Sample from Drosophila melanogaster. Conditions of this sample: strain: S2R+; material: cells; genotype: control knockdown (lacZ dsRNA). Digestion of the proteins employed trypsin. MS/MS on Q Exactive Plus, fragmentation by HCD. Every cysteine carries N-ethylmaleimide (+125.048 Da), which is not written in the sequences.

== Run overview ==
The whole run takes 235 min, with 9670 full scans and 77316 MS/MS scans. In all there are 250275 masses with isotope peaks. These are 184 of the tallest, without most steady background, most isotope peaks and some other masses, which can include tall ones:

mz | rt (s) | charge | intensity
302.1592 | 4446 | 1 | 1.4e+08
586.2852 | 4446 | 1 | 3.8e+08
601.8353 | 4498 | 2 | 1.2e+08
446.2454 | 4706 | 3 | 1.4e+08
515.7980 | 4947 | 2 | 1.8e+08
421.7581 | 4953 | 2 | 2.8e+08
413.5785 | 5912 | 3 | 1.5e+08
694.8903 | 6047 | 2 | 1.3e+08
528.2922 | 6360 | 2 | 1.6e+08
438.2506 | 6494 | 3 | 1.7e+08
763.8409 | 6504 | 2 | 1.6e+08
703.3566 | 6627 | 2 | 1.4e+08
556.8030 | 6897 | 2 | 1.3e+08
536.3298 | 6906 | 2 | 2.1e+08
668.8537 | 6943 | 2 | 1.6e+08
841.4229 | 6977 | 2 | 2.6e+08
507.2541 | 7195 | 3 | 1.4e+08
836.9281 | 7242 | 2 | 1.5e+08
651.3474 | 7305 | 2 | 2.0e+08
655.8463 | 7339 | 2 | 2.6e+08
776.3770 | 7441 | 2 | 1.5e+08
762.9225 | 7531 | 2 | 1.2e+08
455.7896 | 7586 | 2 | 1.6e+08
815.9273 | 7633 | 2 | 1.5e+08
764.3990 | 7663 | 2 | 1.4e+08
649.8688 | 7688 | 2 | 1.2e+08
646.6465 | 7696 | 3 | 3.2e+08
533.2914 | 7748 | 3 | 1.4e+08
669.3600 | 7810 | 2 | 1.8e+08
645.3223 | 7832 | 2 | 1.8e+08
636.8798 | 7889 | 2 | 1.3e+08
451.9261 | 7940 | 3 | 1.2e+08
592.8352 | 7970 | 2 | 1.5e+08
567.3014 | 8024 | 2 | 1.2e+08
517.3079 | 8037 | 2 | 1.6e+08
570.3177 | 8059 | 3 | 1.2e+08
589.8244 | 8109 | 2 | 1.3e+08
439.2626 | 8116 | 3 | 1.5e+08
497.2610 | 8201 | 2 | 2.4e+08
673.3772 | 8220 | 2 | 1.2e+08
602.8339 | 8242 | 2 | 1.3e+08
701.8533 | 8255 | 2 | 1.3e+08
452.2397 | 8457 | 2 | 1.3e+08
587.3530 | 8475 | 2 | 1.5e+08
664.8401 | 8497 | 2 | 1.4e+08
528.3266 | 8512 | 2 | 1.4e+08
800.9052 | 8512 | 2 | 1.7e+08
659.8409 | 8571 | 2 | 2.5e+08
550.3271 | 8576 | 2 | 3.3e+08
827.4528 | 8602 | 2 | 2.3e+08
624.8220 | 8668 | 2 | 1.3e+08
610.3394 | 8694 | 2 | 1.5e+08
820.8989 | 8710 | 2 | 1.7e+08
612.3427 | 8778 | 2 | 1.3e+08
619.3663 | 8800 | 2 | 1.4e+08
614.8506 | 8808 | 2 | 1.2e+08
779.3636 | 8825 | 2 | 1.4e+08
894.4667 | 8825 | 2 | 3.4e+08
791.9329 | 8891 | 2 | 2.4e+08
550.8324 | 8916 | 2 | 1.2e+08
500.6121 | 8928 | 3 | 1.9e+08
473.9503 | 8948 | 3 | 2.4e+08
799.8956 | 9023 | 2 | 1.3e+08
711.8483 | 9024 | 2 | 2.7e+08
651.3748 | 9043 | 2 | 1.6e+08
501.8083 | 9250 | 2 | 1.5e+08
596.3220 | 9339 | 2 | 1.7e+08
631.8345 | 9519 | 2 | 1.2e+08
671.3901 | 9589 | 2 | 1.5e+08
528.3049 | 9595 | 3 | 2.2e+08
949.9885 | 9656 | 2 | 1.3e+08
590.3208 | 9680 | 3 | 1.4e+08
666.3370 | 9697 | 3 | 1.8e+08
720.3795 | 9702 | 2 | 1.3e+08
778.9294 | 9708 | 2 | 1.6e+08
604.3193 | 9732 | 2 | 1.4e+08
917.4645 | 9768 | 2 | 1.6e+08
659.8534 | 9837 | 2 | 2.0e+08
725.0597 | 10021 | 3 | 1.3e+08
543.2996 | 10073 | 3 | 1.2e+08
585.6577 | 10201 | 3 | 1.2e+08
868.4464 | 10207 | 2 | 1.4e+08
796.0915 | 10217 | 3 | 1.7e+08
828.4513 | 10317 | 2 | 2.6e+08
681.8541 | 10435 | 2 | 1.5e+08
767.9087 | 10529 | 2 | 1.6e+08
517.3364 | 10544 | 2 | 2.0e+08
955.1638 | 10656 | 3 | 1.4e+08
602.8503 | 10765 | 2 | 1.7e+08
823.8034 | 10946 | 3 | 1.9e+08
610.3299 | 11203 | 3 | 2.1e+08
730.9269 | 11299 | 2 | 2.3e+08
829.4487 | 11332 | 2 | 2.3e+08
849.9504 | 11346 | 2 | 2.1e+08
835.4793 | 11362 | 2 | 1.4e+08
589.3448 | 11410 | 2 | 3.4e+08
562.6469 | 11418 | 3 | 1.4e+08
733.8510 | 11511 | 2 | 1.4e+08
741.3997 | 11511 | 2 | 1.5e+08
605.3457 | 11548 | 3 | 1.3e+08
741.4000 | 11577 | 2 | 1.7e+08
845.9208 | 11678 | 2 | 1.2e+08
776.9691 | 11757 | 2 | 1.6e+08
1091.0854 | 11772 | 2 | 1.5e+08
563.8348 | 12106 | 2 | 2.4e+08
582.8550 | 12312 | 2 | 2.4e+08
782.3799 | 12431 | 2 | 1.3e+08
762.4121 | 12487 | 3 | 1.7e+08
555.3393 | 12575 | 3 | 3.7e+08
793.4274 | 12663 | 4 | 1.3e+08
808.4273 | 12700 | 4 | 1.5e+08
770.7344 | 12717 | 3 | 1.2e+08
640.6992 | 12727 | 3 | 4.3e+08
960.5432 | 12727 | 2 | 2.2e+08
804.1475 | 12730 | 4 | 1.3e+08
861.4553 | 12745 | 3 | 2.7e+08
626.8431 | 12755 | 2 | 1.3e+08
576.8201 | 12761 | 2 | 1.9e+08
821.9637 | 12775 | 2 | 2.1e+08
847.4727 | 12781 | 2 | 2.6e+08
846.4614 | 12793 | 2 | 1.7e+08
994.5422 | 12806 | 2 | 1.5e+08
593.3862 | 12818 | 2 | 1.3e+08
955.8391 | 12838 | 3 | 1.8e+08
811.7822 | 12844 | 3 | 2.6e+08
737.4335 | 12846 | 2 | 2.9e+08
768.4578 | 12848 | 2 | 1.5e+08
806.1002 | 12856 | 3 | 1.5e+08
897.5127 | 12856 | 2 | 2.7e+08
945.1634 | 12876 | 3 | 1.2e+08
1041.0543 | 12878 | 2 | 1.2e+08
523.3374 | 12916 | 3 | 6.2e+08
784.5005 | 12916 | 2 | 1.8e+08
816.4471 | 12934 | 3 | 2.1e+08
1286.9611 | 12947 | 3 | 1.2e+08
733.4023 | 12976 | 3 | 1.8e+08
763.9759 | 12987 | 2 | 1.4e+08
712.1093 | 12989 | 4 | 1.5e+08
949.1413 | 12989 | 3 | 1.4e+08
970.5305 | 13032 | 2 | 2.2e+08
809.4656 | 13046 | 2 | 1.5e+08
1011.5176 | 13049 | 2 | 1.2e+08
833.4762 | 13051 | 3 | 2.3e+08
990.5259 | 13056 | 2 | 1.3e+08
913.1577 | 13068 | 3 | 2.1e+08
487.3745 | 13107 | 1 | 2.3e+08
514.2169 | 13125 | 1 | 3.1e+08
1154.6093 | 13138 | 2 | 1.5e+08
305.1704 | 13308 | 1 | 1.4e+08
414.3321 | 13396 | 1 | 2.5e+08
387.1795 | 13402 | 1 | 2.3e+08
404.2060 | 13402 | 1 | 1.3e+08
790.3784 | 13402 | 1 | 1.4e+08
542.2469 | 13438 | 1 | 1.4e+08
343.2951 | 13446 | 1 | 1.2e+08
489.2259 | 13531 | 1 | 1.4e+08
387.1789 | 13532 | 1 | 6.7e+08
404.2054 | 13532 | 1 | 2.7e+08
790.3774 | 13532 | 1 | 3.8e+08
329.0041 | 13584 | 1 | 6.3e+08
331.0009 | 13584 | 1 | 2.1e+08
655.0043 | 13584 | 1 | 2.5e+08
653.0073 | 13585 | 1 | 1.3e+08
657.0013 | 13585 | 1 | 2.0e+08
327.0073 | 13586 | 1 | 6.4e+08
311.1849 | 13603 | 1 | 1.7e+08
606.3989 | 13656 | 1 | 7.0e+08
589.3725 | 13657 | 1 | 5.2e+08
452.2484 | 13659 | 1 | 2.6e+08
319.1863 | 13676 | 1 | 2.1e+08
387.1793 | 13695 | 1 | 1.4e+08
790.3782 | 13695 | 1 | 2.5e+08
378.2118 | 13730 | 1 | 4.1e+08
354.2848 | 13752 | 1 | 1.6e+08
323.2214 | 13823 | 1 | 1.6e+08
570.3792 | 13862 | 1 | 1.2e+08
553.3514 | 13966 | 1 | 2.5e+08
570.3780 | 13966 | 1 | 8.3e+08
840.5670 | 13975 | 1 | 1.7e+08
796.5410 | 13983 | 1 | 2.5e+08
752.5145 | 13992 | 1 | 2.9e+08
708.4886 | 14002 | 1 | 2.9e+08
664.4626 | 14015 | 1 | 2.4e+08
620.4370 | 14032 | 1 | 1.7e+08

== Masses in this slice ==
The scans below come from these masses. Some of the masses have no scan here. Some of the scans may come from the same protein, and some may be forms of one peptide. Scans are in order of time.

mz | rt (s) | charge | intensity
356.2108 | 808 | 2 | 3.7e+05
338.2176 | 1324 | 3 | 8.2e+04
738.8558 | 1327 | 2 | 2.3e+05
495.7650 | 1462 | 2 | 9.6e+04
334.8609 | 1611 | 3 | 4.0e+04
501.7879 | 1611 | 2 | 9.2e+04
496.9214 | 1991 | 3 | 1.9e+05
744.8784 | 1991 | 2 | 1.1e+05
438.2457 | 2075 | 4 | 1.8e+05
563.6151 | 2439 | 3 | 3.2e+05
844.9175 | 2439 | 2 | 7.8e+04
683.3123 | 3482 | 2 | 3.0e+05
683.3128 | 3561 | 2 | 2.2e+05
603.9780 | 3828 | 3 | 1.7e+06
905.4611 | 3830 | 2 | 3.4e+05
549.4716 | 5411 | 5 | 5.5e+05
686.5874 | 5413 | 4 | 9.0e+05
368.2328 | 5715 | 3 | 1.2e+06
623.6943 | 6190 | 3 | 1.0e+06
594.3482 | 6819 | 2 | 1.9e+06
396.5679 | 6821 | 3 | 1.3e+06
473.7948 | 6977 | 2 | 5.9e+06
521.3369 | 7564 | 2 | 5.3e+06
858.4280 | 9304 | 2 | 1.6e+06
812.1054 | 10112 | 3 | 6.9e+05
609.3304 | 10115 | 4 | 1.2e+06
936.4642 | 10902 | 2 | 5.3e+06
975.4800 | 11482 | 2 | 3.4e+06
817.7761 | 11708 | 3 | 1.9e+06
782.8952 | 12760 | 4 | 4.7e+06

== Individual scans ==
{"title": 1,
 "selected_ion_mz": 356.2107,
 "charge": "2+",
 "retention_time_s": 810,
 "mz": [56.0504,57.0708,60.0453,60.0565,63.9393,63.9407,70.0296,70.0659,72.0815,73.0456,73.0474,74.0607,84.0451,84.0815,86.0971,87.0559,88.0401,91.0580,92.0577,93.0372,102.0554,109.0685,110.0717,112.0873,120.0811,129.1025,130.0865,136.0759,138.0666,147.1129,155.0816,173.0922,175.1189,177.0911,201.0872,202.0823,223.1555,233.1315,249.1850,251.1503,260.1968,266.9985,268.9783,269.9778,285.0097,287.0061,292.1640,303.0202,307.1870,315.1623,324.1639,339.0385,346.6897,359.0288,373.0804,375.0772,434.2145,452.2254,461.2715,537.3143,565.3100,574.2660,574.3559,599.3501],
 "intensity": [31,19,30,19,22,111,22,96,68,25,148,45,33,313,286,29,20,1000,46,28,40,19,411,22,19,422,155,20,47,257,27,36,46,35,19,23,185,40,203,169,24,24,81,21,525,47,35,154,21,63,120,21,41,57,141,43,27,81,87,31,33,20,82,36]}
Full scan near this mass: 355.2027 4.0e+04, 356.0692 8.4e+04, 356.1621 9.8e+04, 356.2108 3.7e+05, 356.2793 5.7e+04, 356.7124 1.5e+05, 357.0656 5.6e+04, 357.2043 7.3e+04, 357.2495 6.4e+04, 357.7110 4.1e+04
Interpretation: unknown

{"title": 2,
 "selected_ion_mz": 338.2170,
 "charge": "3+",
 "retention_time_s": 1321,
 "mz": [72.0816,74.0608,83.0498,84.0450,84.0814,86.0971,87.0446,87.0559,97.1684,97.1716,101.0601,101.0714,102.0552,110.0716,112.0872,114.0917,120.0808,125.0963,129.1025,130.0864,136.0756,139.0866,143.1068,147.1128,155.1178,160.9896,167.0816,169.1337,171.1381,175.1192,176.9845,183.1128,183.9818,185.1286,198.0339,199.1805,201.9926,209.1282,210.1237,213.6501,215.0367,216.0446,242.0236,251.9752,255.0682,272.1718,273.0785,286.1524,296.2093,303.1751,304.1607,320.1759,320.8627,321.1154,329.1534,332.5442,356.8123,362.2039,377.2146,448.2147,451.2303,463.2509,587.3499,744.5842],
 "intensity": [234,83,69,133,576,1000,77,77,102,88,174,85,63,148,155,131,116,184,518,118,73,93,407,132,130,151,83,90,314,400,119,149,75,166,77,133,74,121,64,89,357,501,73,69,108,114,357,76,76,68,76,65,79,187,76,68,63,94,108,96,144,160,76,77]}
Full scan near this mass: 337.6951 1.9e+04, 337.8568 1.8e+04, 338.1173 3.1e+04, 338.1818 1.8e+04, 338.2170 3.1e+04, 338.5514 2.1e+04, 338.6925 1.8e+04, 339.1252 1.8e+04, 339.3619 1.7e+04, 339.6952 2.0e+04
Interpretation: unknown

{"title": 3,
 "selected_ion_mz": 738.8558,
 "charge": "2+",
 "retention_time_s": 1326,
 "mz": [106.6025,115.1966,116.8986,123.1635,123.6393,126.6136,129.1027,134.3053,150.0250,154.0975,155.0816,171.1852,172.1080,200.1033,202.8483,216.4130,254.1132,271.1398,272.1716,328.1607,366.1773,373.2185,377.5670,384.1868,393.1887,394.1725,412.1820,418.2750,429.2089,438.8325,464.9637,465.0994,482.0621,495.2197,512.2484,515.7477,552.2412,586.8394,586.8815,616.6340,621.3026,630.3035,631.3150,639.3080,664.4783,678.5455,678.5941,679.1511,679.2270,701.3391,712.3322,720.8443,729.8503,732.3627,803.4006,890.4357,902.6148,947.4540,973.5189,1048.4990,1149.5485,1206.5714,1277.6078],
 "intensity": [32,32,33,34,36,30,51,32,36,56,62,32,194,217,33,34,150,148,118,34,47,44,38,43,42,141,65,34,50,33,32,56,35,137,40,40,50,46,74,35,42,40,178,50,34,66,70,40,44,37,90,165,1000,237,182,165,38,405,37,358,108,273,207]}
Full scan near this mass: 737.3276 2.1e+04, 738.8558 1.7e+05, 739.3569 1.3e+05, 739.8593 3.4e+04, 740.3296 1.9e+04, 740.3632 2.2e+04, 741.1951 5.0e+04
Interpretation: QAAGTTGSATGSNTPR (prob. 0.99)
Interpreted peaks: {"729.8503": "precursor-H2O 2+", "947.4540": "y10", "1048.4990": "y11", "1206.5714": "y13", "732.3627": "y7", "200.1033": "b2", "1277.6078": "y14", "172.1080": "a2", "803.4006": "y8", "631.3150": "y6", "890.4357": "y9", "254.1132": "b3-NH3", "271.1398": "b3", "272.1716": "y2", "1149.5485": "y12", "412.1820": "b5-NH3", "429.2089": "b5", "639.3080": "y14 2+", "373.2185": "y3", "630.3035": "y14-H2O 2+", "512.2484": "b6-H2O", "515.7477": "y11-H2O 2+", "328.1607": "b4"}

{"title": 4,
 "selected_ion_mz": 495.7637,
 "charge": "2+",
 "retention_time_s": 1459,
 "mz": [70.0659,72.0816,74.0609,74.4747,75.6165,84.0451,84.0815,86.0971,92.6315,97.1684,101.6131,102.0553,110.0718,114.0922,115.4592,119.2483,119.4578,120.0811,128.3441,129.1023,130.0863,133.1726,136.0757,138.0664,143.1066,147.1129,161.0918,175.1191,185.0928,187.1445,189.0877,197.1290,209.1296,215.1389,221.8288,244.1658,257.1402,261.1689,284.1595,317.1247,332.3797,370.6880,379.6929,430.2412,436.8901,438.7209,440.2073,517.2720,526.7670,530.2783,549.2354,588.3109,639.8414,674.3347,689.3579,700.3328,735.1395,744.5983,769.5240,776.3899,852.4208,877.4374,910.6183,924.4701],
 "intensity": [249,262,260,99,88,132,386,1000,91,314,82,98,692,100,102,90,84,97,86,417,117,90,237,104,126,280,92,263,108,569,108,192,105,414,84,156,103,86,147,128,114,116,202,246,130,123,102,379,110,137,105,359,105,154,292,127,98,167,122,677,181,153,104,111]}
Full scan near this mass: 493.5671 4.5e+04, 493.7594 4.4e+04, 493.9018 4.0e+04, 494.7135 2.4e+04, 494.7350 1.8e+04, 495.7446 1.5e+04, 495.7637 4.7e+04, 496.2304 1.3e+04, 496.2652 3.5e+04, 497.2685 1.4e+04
Interpretation: LTSTASPSAR (prob. 0.99)
Interpreted peaks: {"86.0971": "immonium L/I", "776.3899": "y8", "187.1445": "a2", "215.1389": "b2", "517.2720": "y5", "588.3109": "y6", "689.3579": "y7", "175.1191": "y1", "74.0609": "immonium T", "70.0659": "immonium P", "430.2412": "y4", "379.6929": "y8-H2O 2+", "197.1290": "b2-H2O", "877.4374": "y9", "284.1595": "b3-H2O", "185.0928": "internal-SP", "189.0877": "internal-TS", "161.0918": "internal-TS-CO"}

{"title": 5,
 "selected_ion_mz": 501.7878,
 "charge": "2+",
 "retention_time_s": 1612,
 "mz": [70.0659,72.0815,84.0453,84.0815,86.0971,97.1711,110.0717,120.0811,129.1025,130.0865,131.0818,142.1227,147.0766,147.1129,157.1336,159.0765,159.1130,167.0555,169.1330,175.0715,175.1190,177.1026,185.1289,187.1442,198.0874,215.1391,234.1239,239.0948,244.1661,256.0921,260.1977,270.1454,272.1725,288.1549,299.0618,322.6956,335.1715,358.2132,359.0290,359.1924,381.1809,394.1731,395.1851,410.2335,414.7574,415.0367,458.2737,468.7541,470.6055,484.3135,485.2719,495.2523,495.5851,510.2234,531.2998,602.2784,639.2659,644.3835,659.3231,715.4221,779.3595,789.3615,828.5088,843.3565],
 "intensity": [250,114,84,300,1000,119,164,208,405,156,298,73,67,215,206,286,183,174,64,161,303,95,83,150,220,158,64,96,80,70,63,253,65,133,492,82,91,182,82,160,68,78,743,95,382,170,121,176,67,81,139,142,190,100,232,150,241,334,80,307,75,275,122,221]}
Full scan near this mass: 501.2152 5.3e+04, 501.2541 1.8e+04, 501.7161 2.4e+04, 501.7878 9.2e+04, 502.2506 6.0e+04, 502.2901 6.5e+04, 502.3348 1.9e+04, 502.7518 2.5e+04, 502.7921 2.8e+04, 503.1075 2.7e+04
Interpretation: SSLAINNKR (prob. 0.99)
Interpreted peaks: {"86.0971": "immonium L/I", "414.7574": "y7 2+", "644.3835": "y5", "715.4221": "y6", "175.1190": "y1", "84.0815": "immonium K-NH3", "270.1454": "b3-H2O", "531.2998": "y4", "358.2132": "y6 2+", "175.0715": "b2", "359.1924": "b4", "288.1549": "b3", "828.5088": "y7", "458.2737": "y8 2+", "322.6956": "y5 2+", "147.0766": "a2"}

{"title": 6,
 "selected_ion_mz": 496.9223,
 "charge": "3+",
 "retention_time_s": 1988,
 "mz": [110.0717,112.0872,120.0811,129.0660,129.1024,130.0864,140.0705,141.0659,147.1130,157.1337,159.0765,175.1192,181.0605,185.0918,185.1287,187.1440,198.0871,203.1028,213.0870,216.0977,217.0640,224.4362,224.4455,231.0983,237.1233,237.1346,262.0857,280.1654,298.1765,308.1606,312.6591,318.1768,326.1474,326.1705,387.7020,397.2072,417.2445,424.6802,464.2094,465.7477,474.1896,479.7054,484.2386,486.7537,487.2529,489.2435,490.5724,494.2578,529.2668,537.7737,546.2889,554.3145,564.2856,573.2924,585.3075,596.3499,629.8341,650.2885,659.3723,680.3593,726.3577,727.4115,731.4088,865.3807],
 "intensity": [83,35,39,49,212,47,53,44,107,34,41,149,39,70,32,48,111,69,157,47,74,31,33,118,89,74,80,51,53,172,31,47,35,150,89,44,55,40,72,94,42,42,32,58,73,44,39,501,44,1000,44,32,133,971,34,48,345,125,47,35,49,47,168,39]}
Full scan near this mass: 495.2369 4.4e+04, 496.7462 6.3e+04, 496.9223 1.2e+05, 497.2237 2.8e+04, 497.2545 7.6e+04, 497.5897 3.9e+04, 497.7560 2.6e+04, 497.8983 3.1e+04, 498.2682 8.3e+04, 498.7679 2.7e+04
Interpretation: ETIASGGVGGQGGSRR (prob. 0.99)
Interpreted peaks: {"537.7737": "y12 2+", "573.2924": "y13 2+", "494.2578": "y11 2+", "629.8341": "y14 2+", "213.0870": "b2-H2O", "326.1705": "b3-H2O", "175.1192": "y1", "564.2856": "y13-H2O 2+", "231.0983": "b2", "198.0871": "internal-ASG-H2O", "465.7477": "y10 2+", "387.7020": "y8 2+", "203.1028": "a2", "216.0977": "internal-ASG", "141.0659": "internal-AS-H2O", "397.2072": "b4-H2O", "159.0765": "internal-AS", "112.0872": "immonium R-NH3", "680.3593": "y15 2+", "157.1337": "internal-IA-CO", "185.1287": "internal-IA", "484.2386": "b5-H2O"}

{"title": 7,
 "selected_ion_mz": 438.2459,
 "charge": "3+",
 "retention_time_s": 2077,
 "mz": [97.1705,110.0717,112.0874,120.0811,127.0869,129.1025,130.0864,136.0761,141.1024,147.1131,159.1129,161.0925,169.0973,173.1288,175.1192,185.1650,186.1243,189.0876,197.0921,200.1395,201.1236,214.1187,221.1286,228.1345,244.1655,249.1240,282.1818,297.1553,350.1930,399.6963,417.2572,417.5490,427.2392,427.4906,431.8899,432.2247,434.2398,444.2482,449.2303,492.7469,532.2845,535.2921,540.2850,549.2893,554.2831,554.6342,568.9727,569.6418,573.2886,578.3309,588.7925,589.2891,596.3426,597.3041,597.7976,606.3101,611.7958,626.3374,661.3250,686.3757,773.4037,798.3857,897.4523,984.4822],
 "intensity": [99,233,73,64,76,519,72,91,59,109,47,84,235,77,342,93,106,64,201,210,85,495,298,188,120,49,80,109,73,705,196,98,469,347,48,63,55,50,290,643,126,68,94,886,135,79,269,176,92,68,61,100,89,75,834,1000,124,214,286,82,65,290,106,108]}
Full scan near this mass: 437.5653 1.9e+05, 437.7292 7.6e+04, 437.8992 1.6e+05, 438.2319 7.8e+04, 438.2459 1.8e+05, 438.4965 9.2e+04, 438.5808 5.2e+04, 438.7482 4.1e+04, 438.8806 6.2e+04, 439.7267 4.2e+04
Interpretation: KPATPTPATATTR (prob. 0.45) / something else (prob. 0.55)
Interpreted peaks: {"549.2893": "y5", "175.1192": "y1", "596.3426": "b6", "112.0874": "immonium R-NH3", "350.1930": "y7-H2O 2+", "578.3309": "b6-H2O", "535.2921": "y11-H2O 2+"}
Likely also present: VNLSVHEDKNR (3+), giving b2 214.1187, y3 417.2572, y4 532.2845, y5 661.3250, y6 798.3857, y7 897.4523, y8 984.4822

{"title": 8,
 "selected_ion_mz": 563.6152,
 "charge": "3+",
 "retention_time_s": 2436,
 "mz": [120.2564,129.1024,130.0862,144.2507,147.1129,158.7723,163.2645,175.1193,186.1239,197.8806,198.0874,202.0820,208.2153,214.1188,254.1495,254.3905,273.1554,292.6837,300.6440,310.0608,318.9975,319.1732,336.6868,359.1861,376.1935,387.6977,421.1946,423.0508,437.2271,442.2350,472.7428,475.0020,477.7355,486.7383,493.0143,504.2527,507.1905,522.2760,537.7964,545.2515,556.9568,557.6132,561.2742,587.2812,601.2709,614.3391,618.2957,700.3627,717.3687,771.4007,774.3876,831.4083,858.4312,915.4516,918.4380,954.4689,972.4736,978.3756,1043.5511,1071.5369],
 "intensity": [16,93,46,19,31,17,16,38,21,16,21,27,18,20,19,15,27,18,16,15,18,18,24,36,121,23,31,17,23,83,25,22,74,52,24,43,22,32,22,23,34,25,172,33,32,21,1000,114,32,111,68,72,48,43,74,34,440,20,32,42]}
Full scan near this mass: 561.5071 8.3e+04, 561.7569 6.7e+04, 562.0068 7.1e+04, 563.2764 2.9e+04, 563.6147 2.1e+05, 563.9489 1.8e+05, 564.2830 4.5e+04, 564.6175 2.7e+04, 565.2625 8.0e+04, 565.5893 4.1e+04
Interpretation: AERETIASGGVGGQGGSR (prob. 0.99)
Interpreted peaks: {"618.2957": "y7", "972.4736": "b10", "561.2742": "y6", "376.1935": "y4", "700.3627": "b6", "771.4007": "b7", "477.7355": "b10-H2O 2+", "918.4380": "y11", "831.4083": "y10", "774.3876": "y9", "486.7383": "b10 2+", "858.4312": "b8", "504.2527": "y5", "915.4516": "b9", "1071.5369": "b11", "175.1193": "y1", "359.1861": "y8 2+", "954.4689": "b10-H2O", "587.2812": "b5", "601.2709": "y7-NH3", "1043.5511": "a11", "717.3687": "y8", "202.0820": "internal-SGG", "557.6132": "precursor-H2O 3+", "387.6977": "y9 2+", "214.1188": "internal-GGV", "319.1732": "y3", "300.6440": "y7-H2O 2+"}

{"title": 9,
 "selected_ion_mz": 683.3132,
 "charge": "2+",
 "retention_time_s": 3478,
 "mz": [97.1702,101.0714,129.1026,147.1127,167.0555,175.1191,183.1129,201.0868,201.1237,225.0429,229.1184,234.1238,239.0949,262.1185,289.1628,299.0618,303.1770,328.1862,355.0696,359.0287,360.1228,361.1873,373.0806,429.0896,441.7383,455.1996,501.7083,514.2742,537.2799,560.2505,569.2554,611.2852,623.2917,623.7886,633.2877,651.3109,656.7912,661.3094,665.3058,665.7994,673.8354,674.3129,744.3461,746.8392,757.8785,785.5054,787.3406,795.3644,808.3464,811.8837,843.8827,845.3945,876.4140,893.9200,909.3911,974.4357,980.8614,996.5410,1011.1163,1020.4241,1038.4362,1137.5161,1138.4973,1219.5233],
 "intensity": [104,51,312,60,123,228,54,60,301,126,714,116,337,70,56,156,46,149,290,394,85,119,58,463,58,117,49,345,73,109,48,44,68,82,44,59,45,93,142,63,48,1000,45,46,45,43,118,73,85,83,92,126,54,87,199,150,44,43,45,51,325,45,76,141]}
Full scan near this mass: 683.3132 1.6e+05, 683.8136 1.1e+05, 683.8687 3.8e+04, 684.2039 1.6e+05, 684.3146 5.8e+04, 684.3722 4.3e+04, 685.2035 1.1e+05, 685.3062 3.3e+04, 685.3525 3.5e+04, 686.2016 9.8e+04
Interpretation: DLVETM[+15.9949]M[+15.9949]PQNR (prob. 0.99)
Interpreted peaks: {"229.1184": "b2", "514.2742": "y4", "1038.4362": "y8", "201.1237": "a2", "175.1191": "y1", "909.3911": "y7", "974.4357": "y8-CH4SO", "328.1862": "b3", "845.3945": "y7-CH4SO", "455.1996": "y7 2+", "560.2505": "y9-H2O 2+", "661.3094": "y5", "808.3464": "y6", "651.3109": "precursor-CH4SO 2+", "289.1628": "y2", "101.0714": "immonium Q", "1020.4241": "y8-H2O", "569.2554": "y9 2+", "744.3461": "y6-CH4SO"}

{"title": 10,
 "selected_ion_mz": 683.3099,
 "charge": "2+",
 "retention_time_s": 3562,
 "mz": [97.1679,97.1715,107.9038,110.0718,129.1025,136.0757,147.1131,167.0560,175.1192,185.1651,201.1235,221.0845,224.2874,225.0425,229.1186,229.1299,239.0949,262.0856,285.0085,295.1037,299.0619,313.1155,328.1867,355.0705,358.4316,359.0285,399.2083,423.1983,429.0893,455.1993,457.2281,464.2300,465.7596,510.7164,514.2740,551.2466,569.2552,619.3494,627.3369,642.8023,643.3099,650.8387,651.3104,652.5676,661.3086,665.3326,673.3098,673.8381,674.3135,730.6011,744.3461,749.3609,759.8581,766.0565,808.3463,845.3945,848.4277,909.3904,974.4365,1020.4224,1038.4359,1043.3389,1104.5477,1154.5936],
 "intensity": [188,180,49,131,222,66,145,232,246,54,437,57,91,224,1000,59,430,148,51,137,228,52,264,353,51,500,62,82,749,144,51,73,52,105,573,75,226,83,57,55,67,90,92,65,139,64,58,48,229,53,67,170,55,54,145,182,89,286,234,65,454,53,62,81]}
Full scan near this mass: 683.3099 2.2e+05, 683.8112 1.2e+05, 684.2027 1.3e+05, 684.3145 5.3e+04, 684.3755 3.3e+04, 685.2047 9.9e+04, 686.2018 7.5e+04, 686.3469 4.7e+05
Same precursor as scan 9. Shared peaks include scan 9's y1, y4, y5, y6, y7, y7 2+, y8 and y9 2+.
Interpretation: DLVETM[+15.9949]M[+15.9949]PQNR (prob. 0.99)
Interpreted peaks: {"229.1186": "b2", "514.2740": "y4", "1038.4359": "y8", "201.1235": "a2", "909.3904": "y7", "328.1867": "b3", "175.1192": "y1", "974.4365": "y8-CH4SO", "569.2552": "y9 2+", "845.3945": "y7-CH4SO", "808.3463": "y6", "455.1993": "y7 2+", "661.3086": "y5", "510.7164": "y8-H2O 2+", "651.3104": "precursor-CH4SO 2+", "423.1983": "y7-CH4SO 2+", "744.3461": "y6-CH4SO", "1020.4224": "y8-H2O", "399.2083": "y3-H2O", "457.2281": "b4"}

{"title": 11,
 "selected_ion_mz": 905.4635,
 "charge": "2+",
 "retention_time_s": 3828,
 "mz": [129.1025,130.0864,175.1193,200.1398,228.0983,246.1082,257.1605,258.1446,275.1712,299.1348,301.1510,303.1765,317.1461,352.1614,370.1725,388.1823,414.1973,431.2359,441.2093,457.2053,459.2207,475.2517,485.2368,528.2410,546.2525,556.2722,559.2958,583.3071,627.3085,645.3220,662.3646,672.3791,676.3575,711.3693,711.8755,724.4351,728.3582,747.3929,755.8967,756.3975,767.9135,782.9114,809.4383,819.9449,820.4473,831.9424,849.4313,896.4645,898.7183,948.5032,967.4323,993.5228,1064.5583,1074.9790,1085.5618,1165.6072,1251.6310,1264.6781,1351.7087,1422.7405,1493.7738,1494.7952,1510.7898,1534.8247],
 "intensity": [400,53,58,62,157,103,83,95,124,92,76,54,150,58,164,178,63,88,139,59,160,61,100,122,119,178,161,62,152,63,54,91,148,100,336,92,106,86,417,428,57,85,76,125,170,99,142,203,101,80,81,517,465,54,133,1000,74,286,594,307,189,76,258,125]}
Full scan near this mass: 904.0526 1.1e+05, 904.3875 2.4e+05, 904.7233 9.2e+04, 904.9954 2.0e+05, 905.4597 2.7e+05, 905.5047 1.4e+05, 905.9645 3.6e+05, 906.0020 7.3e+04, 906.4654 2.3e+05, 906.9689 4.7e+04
Interpretation: SSAAAASVTASPHLQQQR (prob. 0.98)
Interpreted peaks: {"1165.6072": "y10", "1351.7087": "y12", "993.5228": "y8", "1064.5583": "y9", "711.8755": "y13 2+", "1422.7405": "y13", "1264.6781": "y11", "896.4645": "precursor-H2O 2+", "1493.7738": "y14", "388.1823": "b5", "370.1725": "b5-H2O", "559.2958": "y4", "459.2207": "b6", "228.0983": "b3-H2O", "627.3085": "b8-H2O", "317.1461": "b4", "676.3575": "y12 2+", "441.2093": "b6-H2O", "528.2410": "b7-H2O", "546.2525": "b7", "728.3582": "b9-H2O", "246.1082": "b3", "258.1446": "internal-ASV", "299.1348": "b4-H2O", "672.3791": "y5", "431.2359": "y3", "747.3929": "y14 2+", "782.9114": "y15 2+", "301.1510": "internal-SAAA", "809.4383": "y6", "1251.6310": "b14", "645.3220": "b8", "583.3071": "y10 2+", "175.1193": "y1", "303.1765": "y2"}

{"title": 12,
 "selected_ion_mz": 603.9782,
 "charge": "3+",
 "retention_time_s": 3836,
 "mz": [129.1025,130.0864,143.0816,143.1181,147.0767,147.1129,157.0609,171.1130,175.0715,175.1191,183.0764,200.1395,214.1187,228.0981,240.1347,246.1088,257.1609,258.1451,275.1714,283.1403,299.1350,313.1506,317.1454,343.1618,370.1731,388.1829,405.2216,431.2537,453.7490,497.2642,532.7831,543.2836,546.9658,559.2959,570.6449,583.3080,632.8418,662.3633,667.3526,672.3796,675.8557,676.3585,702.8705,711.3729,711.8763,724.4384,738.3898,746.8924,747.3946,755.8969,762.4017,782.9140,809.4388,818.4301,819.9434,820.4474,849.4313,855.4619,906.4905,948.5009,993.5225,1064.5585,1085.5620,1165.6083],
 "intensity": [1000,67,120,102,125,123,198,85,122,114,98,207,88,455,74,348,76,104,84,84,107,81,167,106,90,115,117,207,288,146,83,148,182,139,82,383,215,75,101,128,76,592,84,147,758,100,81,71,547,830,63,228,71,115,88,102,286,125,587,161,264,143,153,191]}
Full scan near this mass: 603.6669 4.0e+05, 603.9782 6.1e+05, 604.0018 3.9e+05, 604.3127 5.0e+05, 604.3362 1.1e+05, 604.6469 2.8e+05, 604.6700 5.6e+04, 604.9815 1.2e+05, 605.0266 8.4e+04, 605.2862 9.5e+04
Same neutral mass as scan 11, in a different charge state and at about the same time. Recurring here: scan 11's y8, y9, y10, y10 2+, y12 2+, y13 2+, y14 2+ and y15 2+.
Interpretation: SSAAAASVTASPHLQQQR (prob. 0.99)
Interpreted peaks: {"711.8763": "y13 2+", "676.3585": "y12 2+", "906.4905": "y7", "747.3946": "y14 2+", "228.0981": "b3-H2O", "583.3080": "y10 2+", "246.1088": "b3", "453.7490": "y7 2+", "993.5225": "y8", "782.9140": "y15 2+", "632.8418": "y11 2+", "157.0609": "b2-H2O", "1165.6083": "y10", "317.1454": "b4", "497.2642": "y8 2+", "1064.5585": "y9", "559.2959": "y4", "672.3796": "y5", "147.0767": "a2", "175.0715": "b2", "143.0816": "internal-AA", "405.2216": "y6 2+", "388.1829": "b5", "818.4301": "y16 2+", "175.1191": "y1", "299.1350": "b4-H2O", "258.1451": "internal-ASV", "667.3526": "y12-H2O 2+", "370.1731": "b5-H2O", "214.1187": "internal-AAA", "702.8705": "y13-H2O 2+", "532.7831": "y9 2+", "738.3898": "y14-H2O 2+", "240.1347": "internal-ASV-H2O", "809.4388": "y6"}
Likely also present: VAKPNTIHVSSSEAIQK (3+), giving y1 147.1129, b2 171.1130, y2 275.1714, b7 724.4384, y7 762.4017, y8 849.4313, y9 948.5009, y10 1085.5620

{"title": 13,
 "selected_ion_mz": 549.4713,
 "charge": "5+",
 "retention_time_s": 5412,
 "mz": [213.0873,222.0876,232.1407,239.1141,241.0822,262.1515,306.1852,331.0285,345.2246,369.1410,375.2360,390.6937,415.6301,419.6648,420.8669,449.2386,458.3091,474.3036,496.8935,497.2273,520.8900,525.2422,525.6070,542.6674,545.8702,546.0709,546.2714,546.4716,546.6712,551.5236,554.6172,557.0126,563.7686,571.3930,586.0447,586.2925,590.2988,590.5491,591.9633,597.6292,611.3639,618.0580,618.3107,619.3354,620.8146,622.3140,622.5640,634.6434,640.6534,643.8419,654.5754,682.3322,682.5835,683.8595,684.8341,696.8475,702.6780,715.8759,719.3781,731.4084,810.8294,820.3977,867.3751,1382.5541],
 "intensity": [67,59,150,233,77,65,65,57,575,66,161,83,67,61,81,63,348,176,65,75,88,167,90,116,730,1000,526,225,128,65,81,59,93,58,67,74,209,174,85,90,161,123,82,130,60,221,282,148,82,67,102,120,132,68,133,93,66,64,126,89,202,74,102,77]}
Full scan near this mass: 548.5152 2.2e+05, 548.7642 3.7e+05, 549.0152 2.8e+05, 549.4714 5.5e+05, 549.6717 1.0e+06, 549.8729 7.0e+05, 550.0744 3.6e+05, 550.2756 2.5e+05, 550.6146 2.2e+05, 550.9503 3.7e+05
Interpretation: QEQRPWQESHAELEQQQHVISR (prob. 0.90)
Interpreted peaks: {"546.0709": "precursor-NH3 5+", "545.8702": "precursor-H2O 5+", "546.2714": "precursor-NH3 5+ isotope", "546.4716": "precursor-NH3 5+ 2nd isotope", "474.3036": "y4", "525.2422": "b4-NH3", "611.3639": "y5", "375.2360": "y3", "619.3354": "y10 2+", "546.6712": "precursor-NH3 5+ 3rd isotope", "719.3781": "y12 2+", "597.6292": "y15 3+", "525.6070": "y13 3+", "554.6172": "y14 3+", "241.0822": "b2-NH3", "683.8595": "y11 2+", "369.1410": "b3-NH3", "262.1515": "y2", "306.1852": "y5 2+"}

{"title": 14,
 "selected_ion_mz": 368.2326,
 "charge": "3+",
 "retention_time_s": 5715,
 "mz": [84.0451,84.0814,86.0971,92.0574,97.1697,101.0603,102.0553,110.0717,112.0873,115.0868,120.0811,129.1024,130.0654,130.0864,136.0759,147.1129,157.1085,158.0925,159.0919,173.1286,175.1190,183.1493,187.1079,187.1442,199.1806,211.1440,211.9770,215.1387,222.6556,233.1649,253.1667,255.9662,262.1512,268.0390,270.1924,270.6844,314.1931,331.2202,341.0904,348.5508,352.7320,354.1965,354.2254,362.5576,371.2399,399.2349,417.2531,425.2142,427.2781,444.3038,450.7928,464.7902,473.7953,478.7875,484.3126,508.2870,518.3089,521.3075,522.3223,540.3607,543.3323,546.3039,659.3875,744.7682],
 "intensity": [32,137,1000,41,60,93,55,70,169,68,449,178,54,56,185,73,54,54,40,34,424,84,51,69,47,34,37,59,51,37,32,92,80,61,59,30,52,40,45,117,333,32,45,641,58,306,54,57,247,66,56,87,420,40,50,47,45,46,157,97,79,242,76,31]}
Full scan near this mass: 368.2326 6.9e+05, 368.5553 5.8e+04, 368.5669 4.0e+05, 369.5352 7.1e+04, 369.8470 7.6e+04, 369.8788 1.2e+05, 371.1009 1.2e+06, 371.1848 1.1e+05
Interpretation: RIEFLLRR (prob. 0.99)
Interpreted peaks: {"86.0971": "immonium L/I", "362.5576": "precursor-NH3 3+", "120.0811": "immonium F", "175.1190": "y1", "473.7953": "y7 2+", "352.7320": "y5 2+", "399.2349": "b3", "427.2781": "y3-NH3", "546.3039": "b4", "112.0873": "immonium R-NH3", "540.3607": "y4-NH3", "464.7902": "b7 2+", "659.3875": "b5", "444.3038": "y3", "270.1924": "b2", "371.2399": "a3", "102.0553": "immonium E", "157.1085": "y1-H2O", "158.0925": "y1-NH3", "417.2531": "y6 2+", "314.1931": "y2-NH3", "222.6556": "y3 2+", "518.3089": "a4", "331.2202": "y2", "253.1667": "b2-NH3", "84.0451": "immonium E-H2O", "270.6844": "y4-NH3 2+"}

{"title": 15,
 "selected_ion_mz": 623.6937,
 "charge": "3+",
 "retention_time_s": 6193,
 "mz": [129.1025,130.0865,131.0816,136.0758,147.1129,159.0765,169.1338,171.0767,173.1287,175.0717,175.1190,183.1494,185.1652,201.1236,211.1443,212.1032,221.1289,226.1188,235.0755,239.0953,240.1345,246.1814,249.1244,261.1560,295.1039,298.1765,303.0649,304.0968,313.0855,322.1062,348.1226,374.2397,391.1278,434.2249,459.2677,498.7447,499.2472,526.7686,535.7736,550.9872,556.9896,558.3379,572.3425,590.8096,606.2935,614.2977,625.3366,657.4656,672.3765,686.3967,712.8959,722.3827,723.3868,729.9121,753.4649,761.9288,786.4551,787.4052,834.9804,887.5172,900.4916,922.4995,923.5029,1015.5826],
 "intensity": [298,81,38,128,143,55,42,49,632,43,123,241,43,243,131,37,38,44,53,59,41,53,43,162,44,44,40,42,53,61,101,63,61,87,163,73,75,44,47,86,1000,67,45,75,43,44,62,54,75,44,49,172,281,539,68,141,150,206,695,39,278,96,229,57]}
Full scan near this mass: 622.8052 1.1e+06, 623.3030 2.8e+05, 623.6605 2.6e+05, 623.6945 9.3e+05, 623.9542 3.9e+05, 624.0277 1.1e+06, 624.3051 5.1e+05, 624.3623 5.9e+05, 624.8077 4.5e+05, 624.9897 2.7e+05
Interpretation: TVPLSVEKQDDGKLLVK (prob. 0.99)
Interpreted peaks: {"556.9896": "y15 3+", "834.9804": "y15 2+", "173.1287": "a2", "729.9121": "y13 2+", "129.1025": "y1-H2O", "201.1236": "b2", "786.4551": "y14 2+", "147.1129": "y1", "130.0865": "y1-NH3", "1015.5826": "y9", "657.4656": "y6", "246.1814": "y2", "572.3425": "y10 2+", "686.3967": "y12 2+", "298.1765": "b3", "887.5172": "y8"}
Likely also present: SSM[+15.9949]SISNFINK (2+), giving b2 175.0717, y2 261.1560, b3 322.1062, y3 374.2397, y6 722.3827, y8 922.4995

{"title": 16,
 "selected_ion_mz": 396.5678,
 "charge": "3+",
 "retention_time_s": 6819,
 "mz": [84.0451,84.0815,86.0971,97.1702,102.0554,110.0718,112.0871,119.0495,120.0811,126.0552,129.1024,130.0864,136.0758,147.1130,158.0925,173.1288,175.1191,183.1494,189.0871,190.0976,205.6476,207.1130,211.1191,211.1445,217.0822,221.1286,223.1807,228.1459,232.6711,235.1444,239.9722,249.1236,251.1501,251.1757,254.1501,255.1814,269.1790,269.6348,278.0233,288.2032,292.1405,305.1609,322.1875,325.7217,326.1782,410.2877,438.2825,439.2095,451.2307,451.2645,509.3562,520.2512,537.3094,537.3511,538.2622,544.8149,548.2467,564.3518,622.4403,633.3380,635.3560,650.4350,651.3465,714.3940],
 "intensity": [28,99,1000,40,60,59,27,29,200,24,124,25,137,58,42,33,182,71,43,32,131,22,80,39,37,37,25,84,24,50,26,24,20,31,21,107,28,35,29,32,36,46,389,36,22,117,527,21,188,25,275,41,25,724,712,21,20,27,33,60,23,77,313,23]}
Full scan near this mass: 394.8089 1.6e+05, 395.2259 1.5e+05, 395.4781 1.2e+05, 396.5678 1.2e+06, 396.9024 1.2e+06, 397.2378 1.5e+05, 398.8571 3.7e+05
Interpretation: ARPLVLSEFR (prob. 0.99)
Interpreted peaks: {"86.0971": "immonium L/I", "537.3511": "b5", "538.2622": "y4", "438.2825": "b4", "322.1875": "y2", "651.3465": "y5", "509.3562": "a5", "120.0811": "immonium F", "451.2307": "y3", "175.1191": "y1", "410.2877": "a4", "228.1459": "b2", "211.1191": "b2-NH3", "650.4350": "b6", "183.1494": "internal-PL-CO", "633.3380": "y5-H2O", "102.0554": "immonium E", "305.1609": "y2-NH3", "189.0871": "internal-SE-CO", "158.0925": "y1-NH3", "520.2512": "y4-H2O", "211.1445": "internal-PL", "217.0822": "internal-SE", "325.7217": "b6 2+", "269.6348": "y4 2+", "622.4403": "a6", "84.0451": "immonium E-H2O", "269.1790": "b5 2+", "112.0871": "immonium R-NH3", "326.1782": "y5 2+"}

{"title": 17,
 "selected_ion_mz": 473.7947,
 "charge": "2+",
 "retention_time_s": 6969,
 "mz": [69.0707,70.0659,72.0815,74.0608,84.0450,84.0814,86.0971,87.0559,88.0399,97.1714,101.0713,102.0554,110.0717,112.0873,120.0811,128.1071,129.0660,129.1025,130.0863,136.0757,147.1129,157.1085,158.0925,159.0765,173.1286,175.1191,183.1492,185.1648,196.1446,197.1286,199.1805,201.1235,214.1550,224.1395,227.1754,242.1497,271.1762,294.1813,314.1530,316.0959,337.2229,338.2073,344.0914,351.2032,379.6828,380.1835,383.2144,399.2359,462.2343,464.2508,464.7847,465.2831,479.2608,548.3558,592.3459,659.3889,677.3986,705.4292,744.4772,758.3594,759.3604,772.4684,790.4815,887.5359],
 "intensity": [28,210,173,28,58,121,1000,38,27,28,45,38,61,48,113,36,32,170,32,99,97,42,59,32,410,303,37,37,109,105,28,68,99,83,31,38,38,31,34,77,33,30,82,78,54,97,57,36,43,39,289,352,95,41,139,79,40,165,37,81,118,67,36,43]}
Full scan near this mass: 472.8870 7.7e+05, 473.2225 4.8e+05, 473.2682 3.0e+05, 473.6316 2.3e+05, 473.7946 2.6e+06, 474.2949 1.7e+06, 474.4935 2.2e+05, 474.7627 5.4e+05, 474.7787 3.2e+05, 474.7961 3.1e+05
Relative to scan 14, the neutral mass is about 156.10 Da lighter. The peaks in common include scan 14's b3, b5 and y1.
Interpretation: RIEFLLR (prob. 0.98)
Interpreted peaks: {"86.0971": "immonium L/I", "465.2831": "precursor-NH3 2+", "175.1191": "y1", "120.0811": "immonium F", "659.3889": "b5", "772.4684": "b6", "158.0925": "y1-NH3", "84.0450": "immonium E-H2O", "112.0873": "immonium R-NH3", "157.1085": "y1-H2O", "548.3558": "y4", "677.3986": "y5", "271.1762": "y2-NH3", "102.0554": "immonium E", "744.4772": "a6", "790.4815": "y6", "399.2359": "b3"}

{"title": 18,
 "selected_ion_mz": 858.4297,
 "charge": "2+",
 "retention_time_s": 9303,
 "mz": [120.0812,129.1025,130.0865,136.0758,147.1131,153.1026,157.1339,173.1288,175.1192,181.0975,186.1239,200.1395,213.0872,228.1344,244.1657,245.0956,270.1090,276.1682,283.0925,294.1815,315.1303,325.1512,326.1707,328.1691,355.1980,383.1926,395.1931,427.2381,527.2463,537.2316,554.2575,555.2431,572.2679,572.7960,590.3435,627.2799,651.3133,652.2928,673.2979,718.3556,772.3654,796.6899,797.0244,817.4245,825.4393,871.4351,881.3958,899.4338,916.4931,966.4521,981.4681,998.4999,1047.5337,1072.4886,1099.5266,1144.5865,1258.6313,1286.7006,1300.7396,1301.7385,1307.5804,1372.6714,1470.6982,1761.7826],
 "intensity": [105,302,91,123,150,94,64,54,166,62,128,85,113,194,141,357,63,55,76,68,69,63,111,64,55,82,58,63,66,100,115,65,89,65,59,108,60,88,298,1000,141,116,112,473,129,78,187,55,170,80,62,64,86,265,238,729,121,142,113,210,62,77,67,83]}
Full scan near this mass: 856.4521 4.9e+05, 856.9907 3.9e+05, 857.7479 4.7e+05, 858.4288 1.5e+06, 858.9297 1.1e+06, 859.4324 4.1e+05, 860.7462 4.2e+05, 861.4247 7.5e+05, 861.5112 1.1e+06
Interpretation: unassigned

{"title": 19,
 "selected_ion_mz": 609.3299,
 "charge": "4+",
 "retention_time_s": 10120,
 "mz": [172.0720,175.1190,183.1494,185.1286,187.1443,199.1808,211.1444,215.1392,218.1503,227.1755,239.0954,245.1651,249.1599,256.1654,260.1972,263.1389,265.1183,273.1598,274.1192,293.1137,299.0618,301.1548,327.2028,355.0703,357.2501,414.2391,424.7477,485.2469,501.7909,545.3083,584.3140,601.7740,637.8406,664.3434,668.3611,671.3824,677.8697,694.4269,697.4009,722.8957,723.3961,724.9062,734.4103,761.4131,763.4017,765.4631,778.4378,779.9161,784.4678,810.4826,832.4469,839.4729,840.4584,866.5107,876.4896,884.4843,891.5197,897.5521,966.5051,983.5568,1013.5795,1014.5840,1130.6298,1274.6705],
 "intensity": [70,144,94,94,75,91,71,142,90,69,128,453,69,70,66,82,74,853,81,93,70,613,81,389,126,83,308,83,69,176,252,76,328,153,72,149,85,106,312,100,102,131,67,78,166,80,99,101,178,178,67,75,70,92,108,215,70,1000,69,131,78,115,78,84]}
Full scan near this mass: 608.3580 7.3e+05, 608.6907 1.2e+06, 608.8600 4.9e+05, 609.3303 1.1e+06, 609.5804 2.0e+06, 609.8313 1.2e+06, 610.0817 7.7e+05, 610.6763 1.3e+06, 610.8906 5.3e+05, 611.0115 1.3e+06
Interpretation: DKKVEYINGLGSFVDSHTLLAK (prob. 0.90)
Interpreted peaks: {"637.8406": "y12 2+", "884.4843": "y8", "763.4017": "b6", "664.3434": "b18 3+", "983.5568": "y9", "876.4896": "b7", "723.3961": "y14 2+ isotope", "779.9161": "y15 2+", "722.8957": "y14 2+", "218.1503": "y2", "1274.6705": "y12", "1130.6298": "y10"}

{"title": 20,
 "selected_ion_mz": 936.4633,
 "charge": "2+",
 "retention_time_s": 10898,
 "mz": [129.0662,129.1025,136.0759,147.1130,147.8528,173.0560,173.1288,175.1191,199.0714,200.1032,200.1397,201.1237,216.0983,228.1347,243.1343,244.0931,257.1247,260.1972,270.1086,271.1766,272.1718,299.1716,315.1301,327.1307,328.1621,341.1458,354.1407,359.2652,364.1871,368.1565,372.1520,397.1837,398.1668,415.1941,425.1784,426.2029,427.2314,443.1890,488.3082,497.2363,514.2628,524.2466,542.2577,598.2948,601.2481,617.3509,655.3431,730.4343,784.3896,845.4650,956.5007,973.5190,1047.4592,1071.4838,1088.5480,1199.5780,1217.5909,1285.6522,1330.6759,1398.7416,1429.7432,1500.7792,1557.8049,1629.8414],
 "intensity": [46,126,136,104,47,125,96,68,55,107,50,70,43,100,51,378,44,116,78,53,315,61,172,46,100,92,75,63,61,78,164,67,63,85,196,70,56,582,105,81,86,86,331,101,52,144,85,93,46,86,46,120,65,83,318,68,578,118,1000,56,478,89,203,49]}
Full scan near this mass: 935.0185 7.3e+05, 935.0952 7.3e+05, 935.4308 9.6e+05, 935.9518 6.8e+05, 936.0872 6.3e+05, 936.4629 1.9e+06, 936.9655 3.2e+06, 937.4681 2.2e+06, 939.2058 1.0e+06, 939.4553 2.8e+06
Interpretation: DGAAGAVLEDQDIEEVLK (prob. 0.99)
Interpreted peaks: {"1330.6759": "y11", "443.1890": "b6", "1217.5909": "y10", "1429.7432": "y12", "244.0931": "b3", "542.2577": "b7", "1088.5480": "y9", "1557.8049": "y14", "425.1784": "b6-H2O", "315.1301": "b4", "372.1520": "b5", "617.3509": "y5", "129.1025": "y1-H2O", "173.0560": "b2", "973.5190": "y8", "260.1972": "y2", "200.1032": "internal-GAA", "488.3082": "y4", "147.1130": "y1", "228.1347": "internal-GAV", "730.4343": "y6", "1500.7792": "y13", "845.4650": "y7", "514.2628": "a7", "524.2466": "b7-H2O", "655.3431": "b8", "415.1941": "a6", "354.1407": "b5-H2O", "1199.5780": "y10-H2O", "359.2652": "y3", "299.1716": "internal-AGAV", "243.1343": "internal-LE", "956.5007": "y8-NH3", "784.3896": "b9", "129.0662": "internal-GA", "257.1247": "internal-GAAG", "216.0983": "a3"}

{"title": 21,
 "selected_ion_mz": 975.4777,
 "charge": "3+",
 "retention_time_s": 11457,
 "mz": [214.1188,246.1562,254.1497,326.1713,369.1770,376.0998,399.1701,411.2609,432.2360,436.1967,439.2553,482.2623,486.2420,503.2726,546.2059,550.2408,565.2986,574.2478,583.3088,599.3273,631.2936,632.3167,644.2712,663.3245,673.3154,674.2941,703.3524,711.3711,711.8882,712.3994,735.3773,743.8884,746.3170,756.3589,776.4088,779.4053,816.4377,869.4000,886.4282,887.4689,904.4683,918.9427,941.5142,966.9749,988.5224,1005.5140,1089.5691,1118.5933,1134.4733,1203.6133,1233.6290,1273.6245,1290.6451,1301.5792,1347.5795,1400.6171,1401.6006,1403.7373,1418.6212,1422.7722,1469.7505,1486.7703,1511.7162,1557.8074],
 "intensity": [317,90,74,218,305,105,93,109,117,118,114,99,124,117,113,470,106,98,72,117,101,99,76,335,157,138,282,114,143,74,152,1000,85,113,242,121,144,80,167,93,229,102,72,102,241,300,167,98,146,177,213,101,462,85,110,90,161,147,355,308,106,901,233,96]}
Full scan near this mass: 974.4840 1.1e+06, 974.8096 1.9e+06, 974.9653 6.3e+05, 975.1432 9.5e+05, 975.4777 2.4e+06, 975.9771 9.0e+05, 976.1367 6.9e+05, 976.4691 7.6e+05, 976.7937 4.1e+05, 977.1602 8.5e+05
Interpretation: not identified

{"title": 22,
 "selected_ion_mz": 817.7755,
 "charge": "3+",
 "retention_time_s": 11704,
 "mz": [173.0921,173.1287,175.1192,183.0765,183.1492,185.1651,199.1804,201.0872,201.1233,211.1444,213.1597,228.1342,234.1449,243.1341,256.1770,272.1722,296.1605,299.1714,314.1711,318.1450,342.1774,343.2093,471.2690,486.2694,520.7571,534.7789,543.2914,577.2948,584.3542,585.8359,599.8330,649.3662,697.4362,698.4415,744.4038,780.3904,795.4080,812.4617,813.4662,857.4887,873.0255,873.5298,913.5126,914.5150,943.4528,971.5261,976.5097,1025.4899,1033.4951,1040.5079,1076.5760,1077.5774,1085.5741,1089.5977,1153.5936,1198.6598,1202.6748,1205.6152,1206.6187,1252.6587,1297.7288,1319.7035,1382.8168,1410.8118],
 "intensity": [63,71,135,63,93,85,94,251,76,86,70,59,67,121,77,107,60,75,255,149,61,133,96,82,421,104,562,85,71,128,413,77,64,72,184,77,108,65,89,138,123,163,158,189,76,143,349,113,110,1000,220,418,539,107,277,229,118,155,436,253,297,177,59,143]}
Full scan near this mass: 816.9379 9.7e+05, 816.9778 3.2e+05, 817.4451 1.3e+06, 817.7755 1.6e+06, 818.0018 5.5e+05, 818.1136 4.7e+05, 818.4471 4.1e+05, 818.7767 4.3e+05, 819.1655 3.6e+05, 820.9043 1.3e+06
Interpretation: VRPIYDINNIVIPYSM[+15.9949]LAQSK at M+1 (prob. 0.99)
Interpreted peaks: {"1040.5079": "y9", "543.2914": "b9 2+", "1085.5741": "b9", "520.7571": "y9 2+", "599.8330": "b10 2+", "976.5097": "y9-CH4SO", "1297.7288": "b11", "1153.5936": "y10", "1252.6587": "y11", "1198.6598": "b10", "744.4038": "b6", "971.5261": "b8", "1410.8118": "b12", "857.4887": "b7", "1089.5977": "y10-CH4SO", "534.7789": "b9-NH3 2+", "183.1492": "internal-PI-CO", "211.1444": "internal-PI", "577.2948": "y10 2+", "185.1651": "internal-IV-CO", "486.2694": "b8 2+", "649.3662": "b11 2+", "780.3904": "y7", "256.1770": "b2", "943.4528": "y8", "213.1597": "internal-IV", "234.1449": "y2", "173.0921": "y3-NH3 2+", "342.1774": "internal-INN", "228.1342": "internal-IN", "1382.8168": "a12"}

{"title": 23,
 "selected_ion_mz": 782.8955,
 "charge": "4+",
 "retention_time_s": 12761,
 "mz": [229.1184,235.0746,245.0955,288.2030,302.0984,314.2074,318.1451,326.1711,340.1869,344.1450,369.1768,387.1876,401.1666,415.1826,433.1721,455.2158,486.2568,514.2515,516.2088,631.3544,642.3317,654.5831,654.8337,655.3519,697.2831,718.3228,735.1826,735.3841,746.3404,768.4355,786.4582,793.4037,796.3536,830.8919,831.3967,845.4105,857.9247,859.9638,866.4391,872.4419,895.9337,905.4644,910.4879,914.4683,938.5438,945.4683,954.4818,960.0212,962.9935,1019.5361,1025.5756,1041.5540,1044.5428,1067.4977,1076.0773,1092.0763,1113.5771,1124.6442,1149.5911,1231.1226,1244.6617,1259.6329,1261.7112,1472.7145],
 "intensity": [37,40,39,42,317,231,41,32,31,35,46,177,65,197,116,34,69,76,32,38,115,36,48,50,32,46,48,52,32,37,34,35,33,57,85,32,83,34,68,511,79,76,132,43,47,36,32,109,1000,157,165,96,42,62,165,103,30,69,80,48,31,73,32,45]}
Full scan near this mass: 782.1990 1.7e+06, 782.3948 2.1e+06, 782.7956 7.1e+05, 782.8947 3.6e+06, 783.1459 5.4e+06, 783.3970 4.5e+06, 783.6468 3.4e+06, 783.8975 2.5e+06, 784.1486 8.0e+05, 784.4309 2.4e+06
Interpretation: ADDIVPGYDTYVTNELTHVSGLLHTELR (prob. 0.99)
Interpreted peaks: {"872.4419": "y23 3+", "302.0984": "b3", "415.1826": "b4", "387.1876": "a4", "1025.5756": "y9", "910.4879": "y16 2+", "433.1721": "internal-PGYD", "960.0212": "y17 2+", "1092.0763": "y19 2+", "1041.5540": "y18 2+", "831.3967": "b8", "1149.5911": "y20 2+", "905.4644": "y24 3+", "514.2515": "b5", "1259.6329": "y22 2+", "486.2568": "a5", "1124.6442": "y10", "655.3519": "y5", "1231.1226": "y21 2+", "938.5438": "y8", "288.2030": "y2", "318.1451": "internal-PGY", "631.3544": "y11 2+", "229.1184": "internal-DI", "768.4355": "y6", "344.1450": "internal-DDI", "859.9638": "y15 2+", "697.2831": "internal-PGYDTY", "1261.7112": "y11"}

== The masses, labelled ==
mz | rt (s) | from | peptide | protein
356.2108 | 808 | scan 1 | not assigned | -
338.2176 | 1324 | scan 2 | not assigned | -
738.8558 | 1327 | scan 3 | QAAGTTGSATGSNTPR | nsl1
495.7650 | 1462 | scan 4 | LTSTASPSAR | nsl1
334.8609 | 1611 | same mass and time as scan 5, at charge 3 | SSLAINNKR | nsl1
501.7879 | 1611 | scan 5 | SSLAINNKR | nsl1
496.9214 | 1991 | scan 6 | ETIASGGVGGQGGSRR | nsl1
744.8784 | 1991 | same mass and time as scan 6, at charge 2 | ETIASGGVGGQGGSRR | nsl1
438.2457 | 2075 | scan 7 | KPATPTPATATTR (only a guess) | nsl1, if the peptide is right
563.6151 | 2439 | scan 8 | AERETIASGGVGGQGGSR | nsl1
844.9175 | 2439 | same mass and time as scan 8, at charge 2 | AERETIASGGVGGQGGSR | nsl1
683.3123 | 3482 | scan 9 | DLVETM[+15.9949]M[+15.9949]PQNR | nsl1
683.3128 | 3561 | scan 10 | DLVETM[+15.9949]M[+15.9949]PQNR | nsl1
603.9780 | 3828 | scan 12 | SSAAAASVTASPHLQQQR | nsl1
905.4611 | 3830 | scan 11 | SSAAAASVTASPHLQQQR | nsl1
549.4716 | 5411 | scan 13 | QEQRPWQESHAELEQQQHVISR | nsl1
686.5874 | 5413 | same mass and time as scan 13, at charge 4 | QEQRPWQESHAELEQQQHVISR | nsl1
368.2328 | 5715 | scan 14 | RIEFLLRR | nsl1
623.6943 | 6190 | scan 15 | TVPLSVEKQDDGKLLVK | Trxr1
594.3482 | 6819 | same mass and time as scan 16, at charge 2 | ARPLVLSEFR | nsl1
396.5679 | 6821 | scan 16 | ARPLVLSEFR | nsl1
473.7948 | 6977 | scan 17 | RIEFLLR | nsl1
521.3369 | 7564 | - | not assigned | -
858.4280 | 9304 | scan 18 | not assigned | -
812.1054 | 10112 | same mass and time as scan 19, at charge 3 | DKKVEYINGLGSFVDSHTLLAK | Trxr1
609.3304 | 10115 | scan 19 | DKKVEYINGLGSFVDSHTLLAK | Trxr1
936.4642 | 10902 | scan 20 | DGAAGAVLEDQDIEEVLK | nsl1
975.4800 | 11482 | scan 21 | not assigned | -
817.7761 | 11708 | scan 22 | VRPIYDINNIVIPYSM[+15.9949]LAQSK at M+1 | nsl1
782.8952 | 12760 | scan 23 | ADDIVPGYDTYVTNELTHVSGLLHTELR | nsl1

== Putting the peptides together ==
- Scans 3, 4, 5, 6, 8, 9, 10, 11, 12, 13, 14, 16, 17, 20, 22 and 23: 14 peptides of Non-specific lethal 1, isoform M (nsl1, E2QD16). These scans cover residues 16-25, 58-84, 299-316, 385-414, 561-604, 722-731, 779-789, 841-859 and 1044-1064 of its 1570 residues. Scan 7 may belong here too.
- Scans 15 and 19: 2 peptides of Thioredoxin reductase 1, mitochondrial (Trxr1, P91938). These scans cover residues 225-246 and 353-369 of its 596 residues.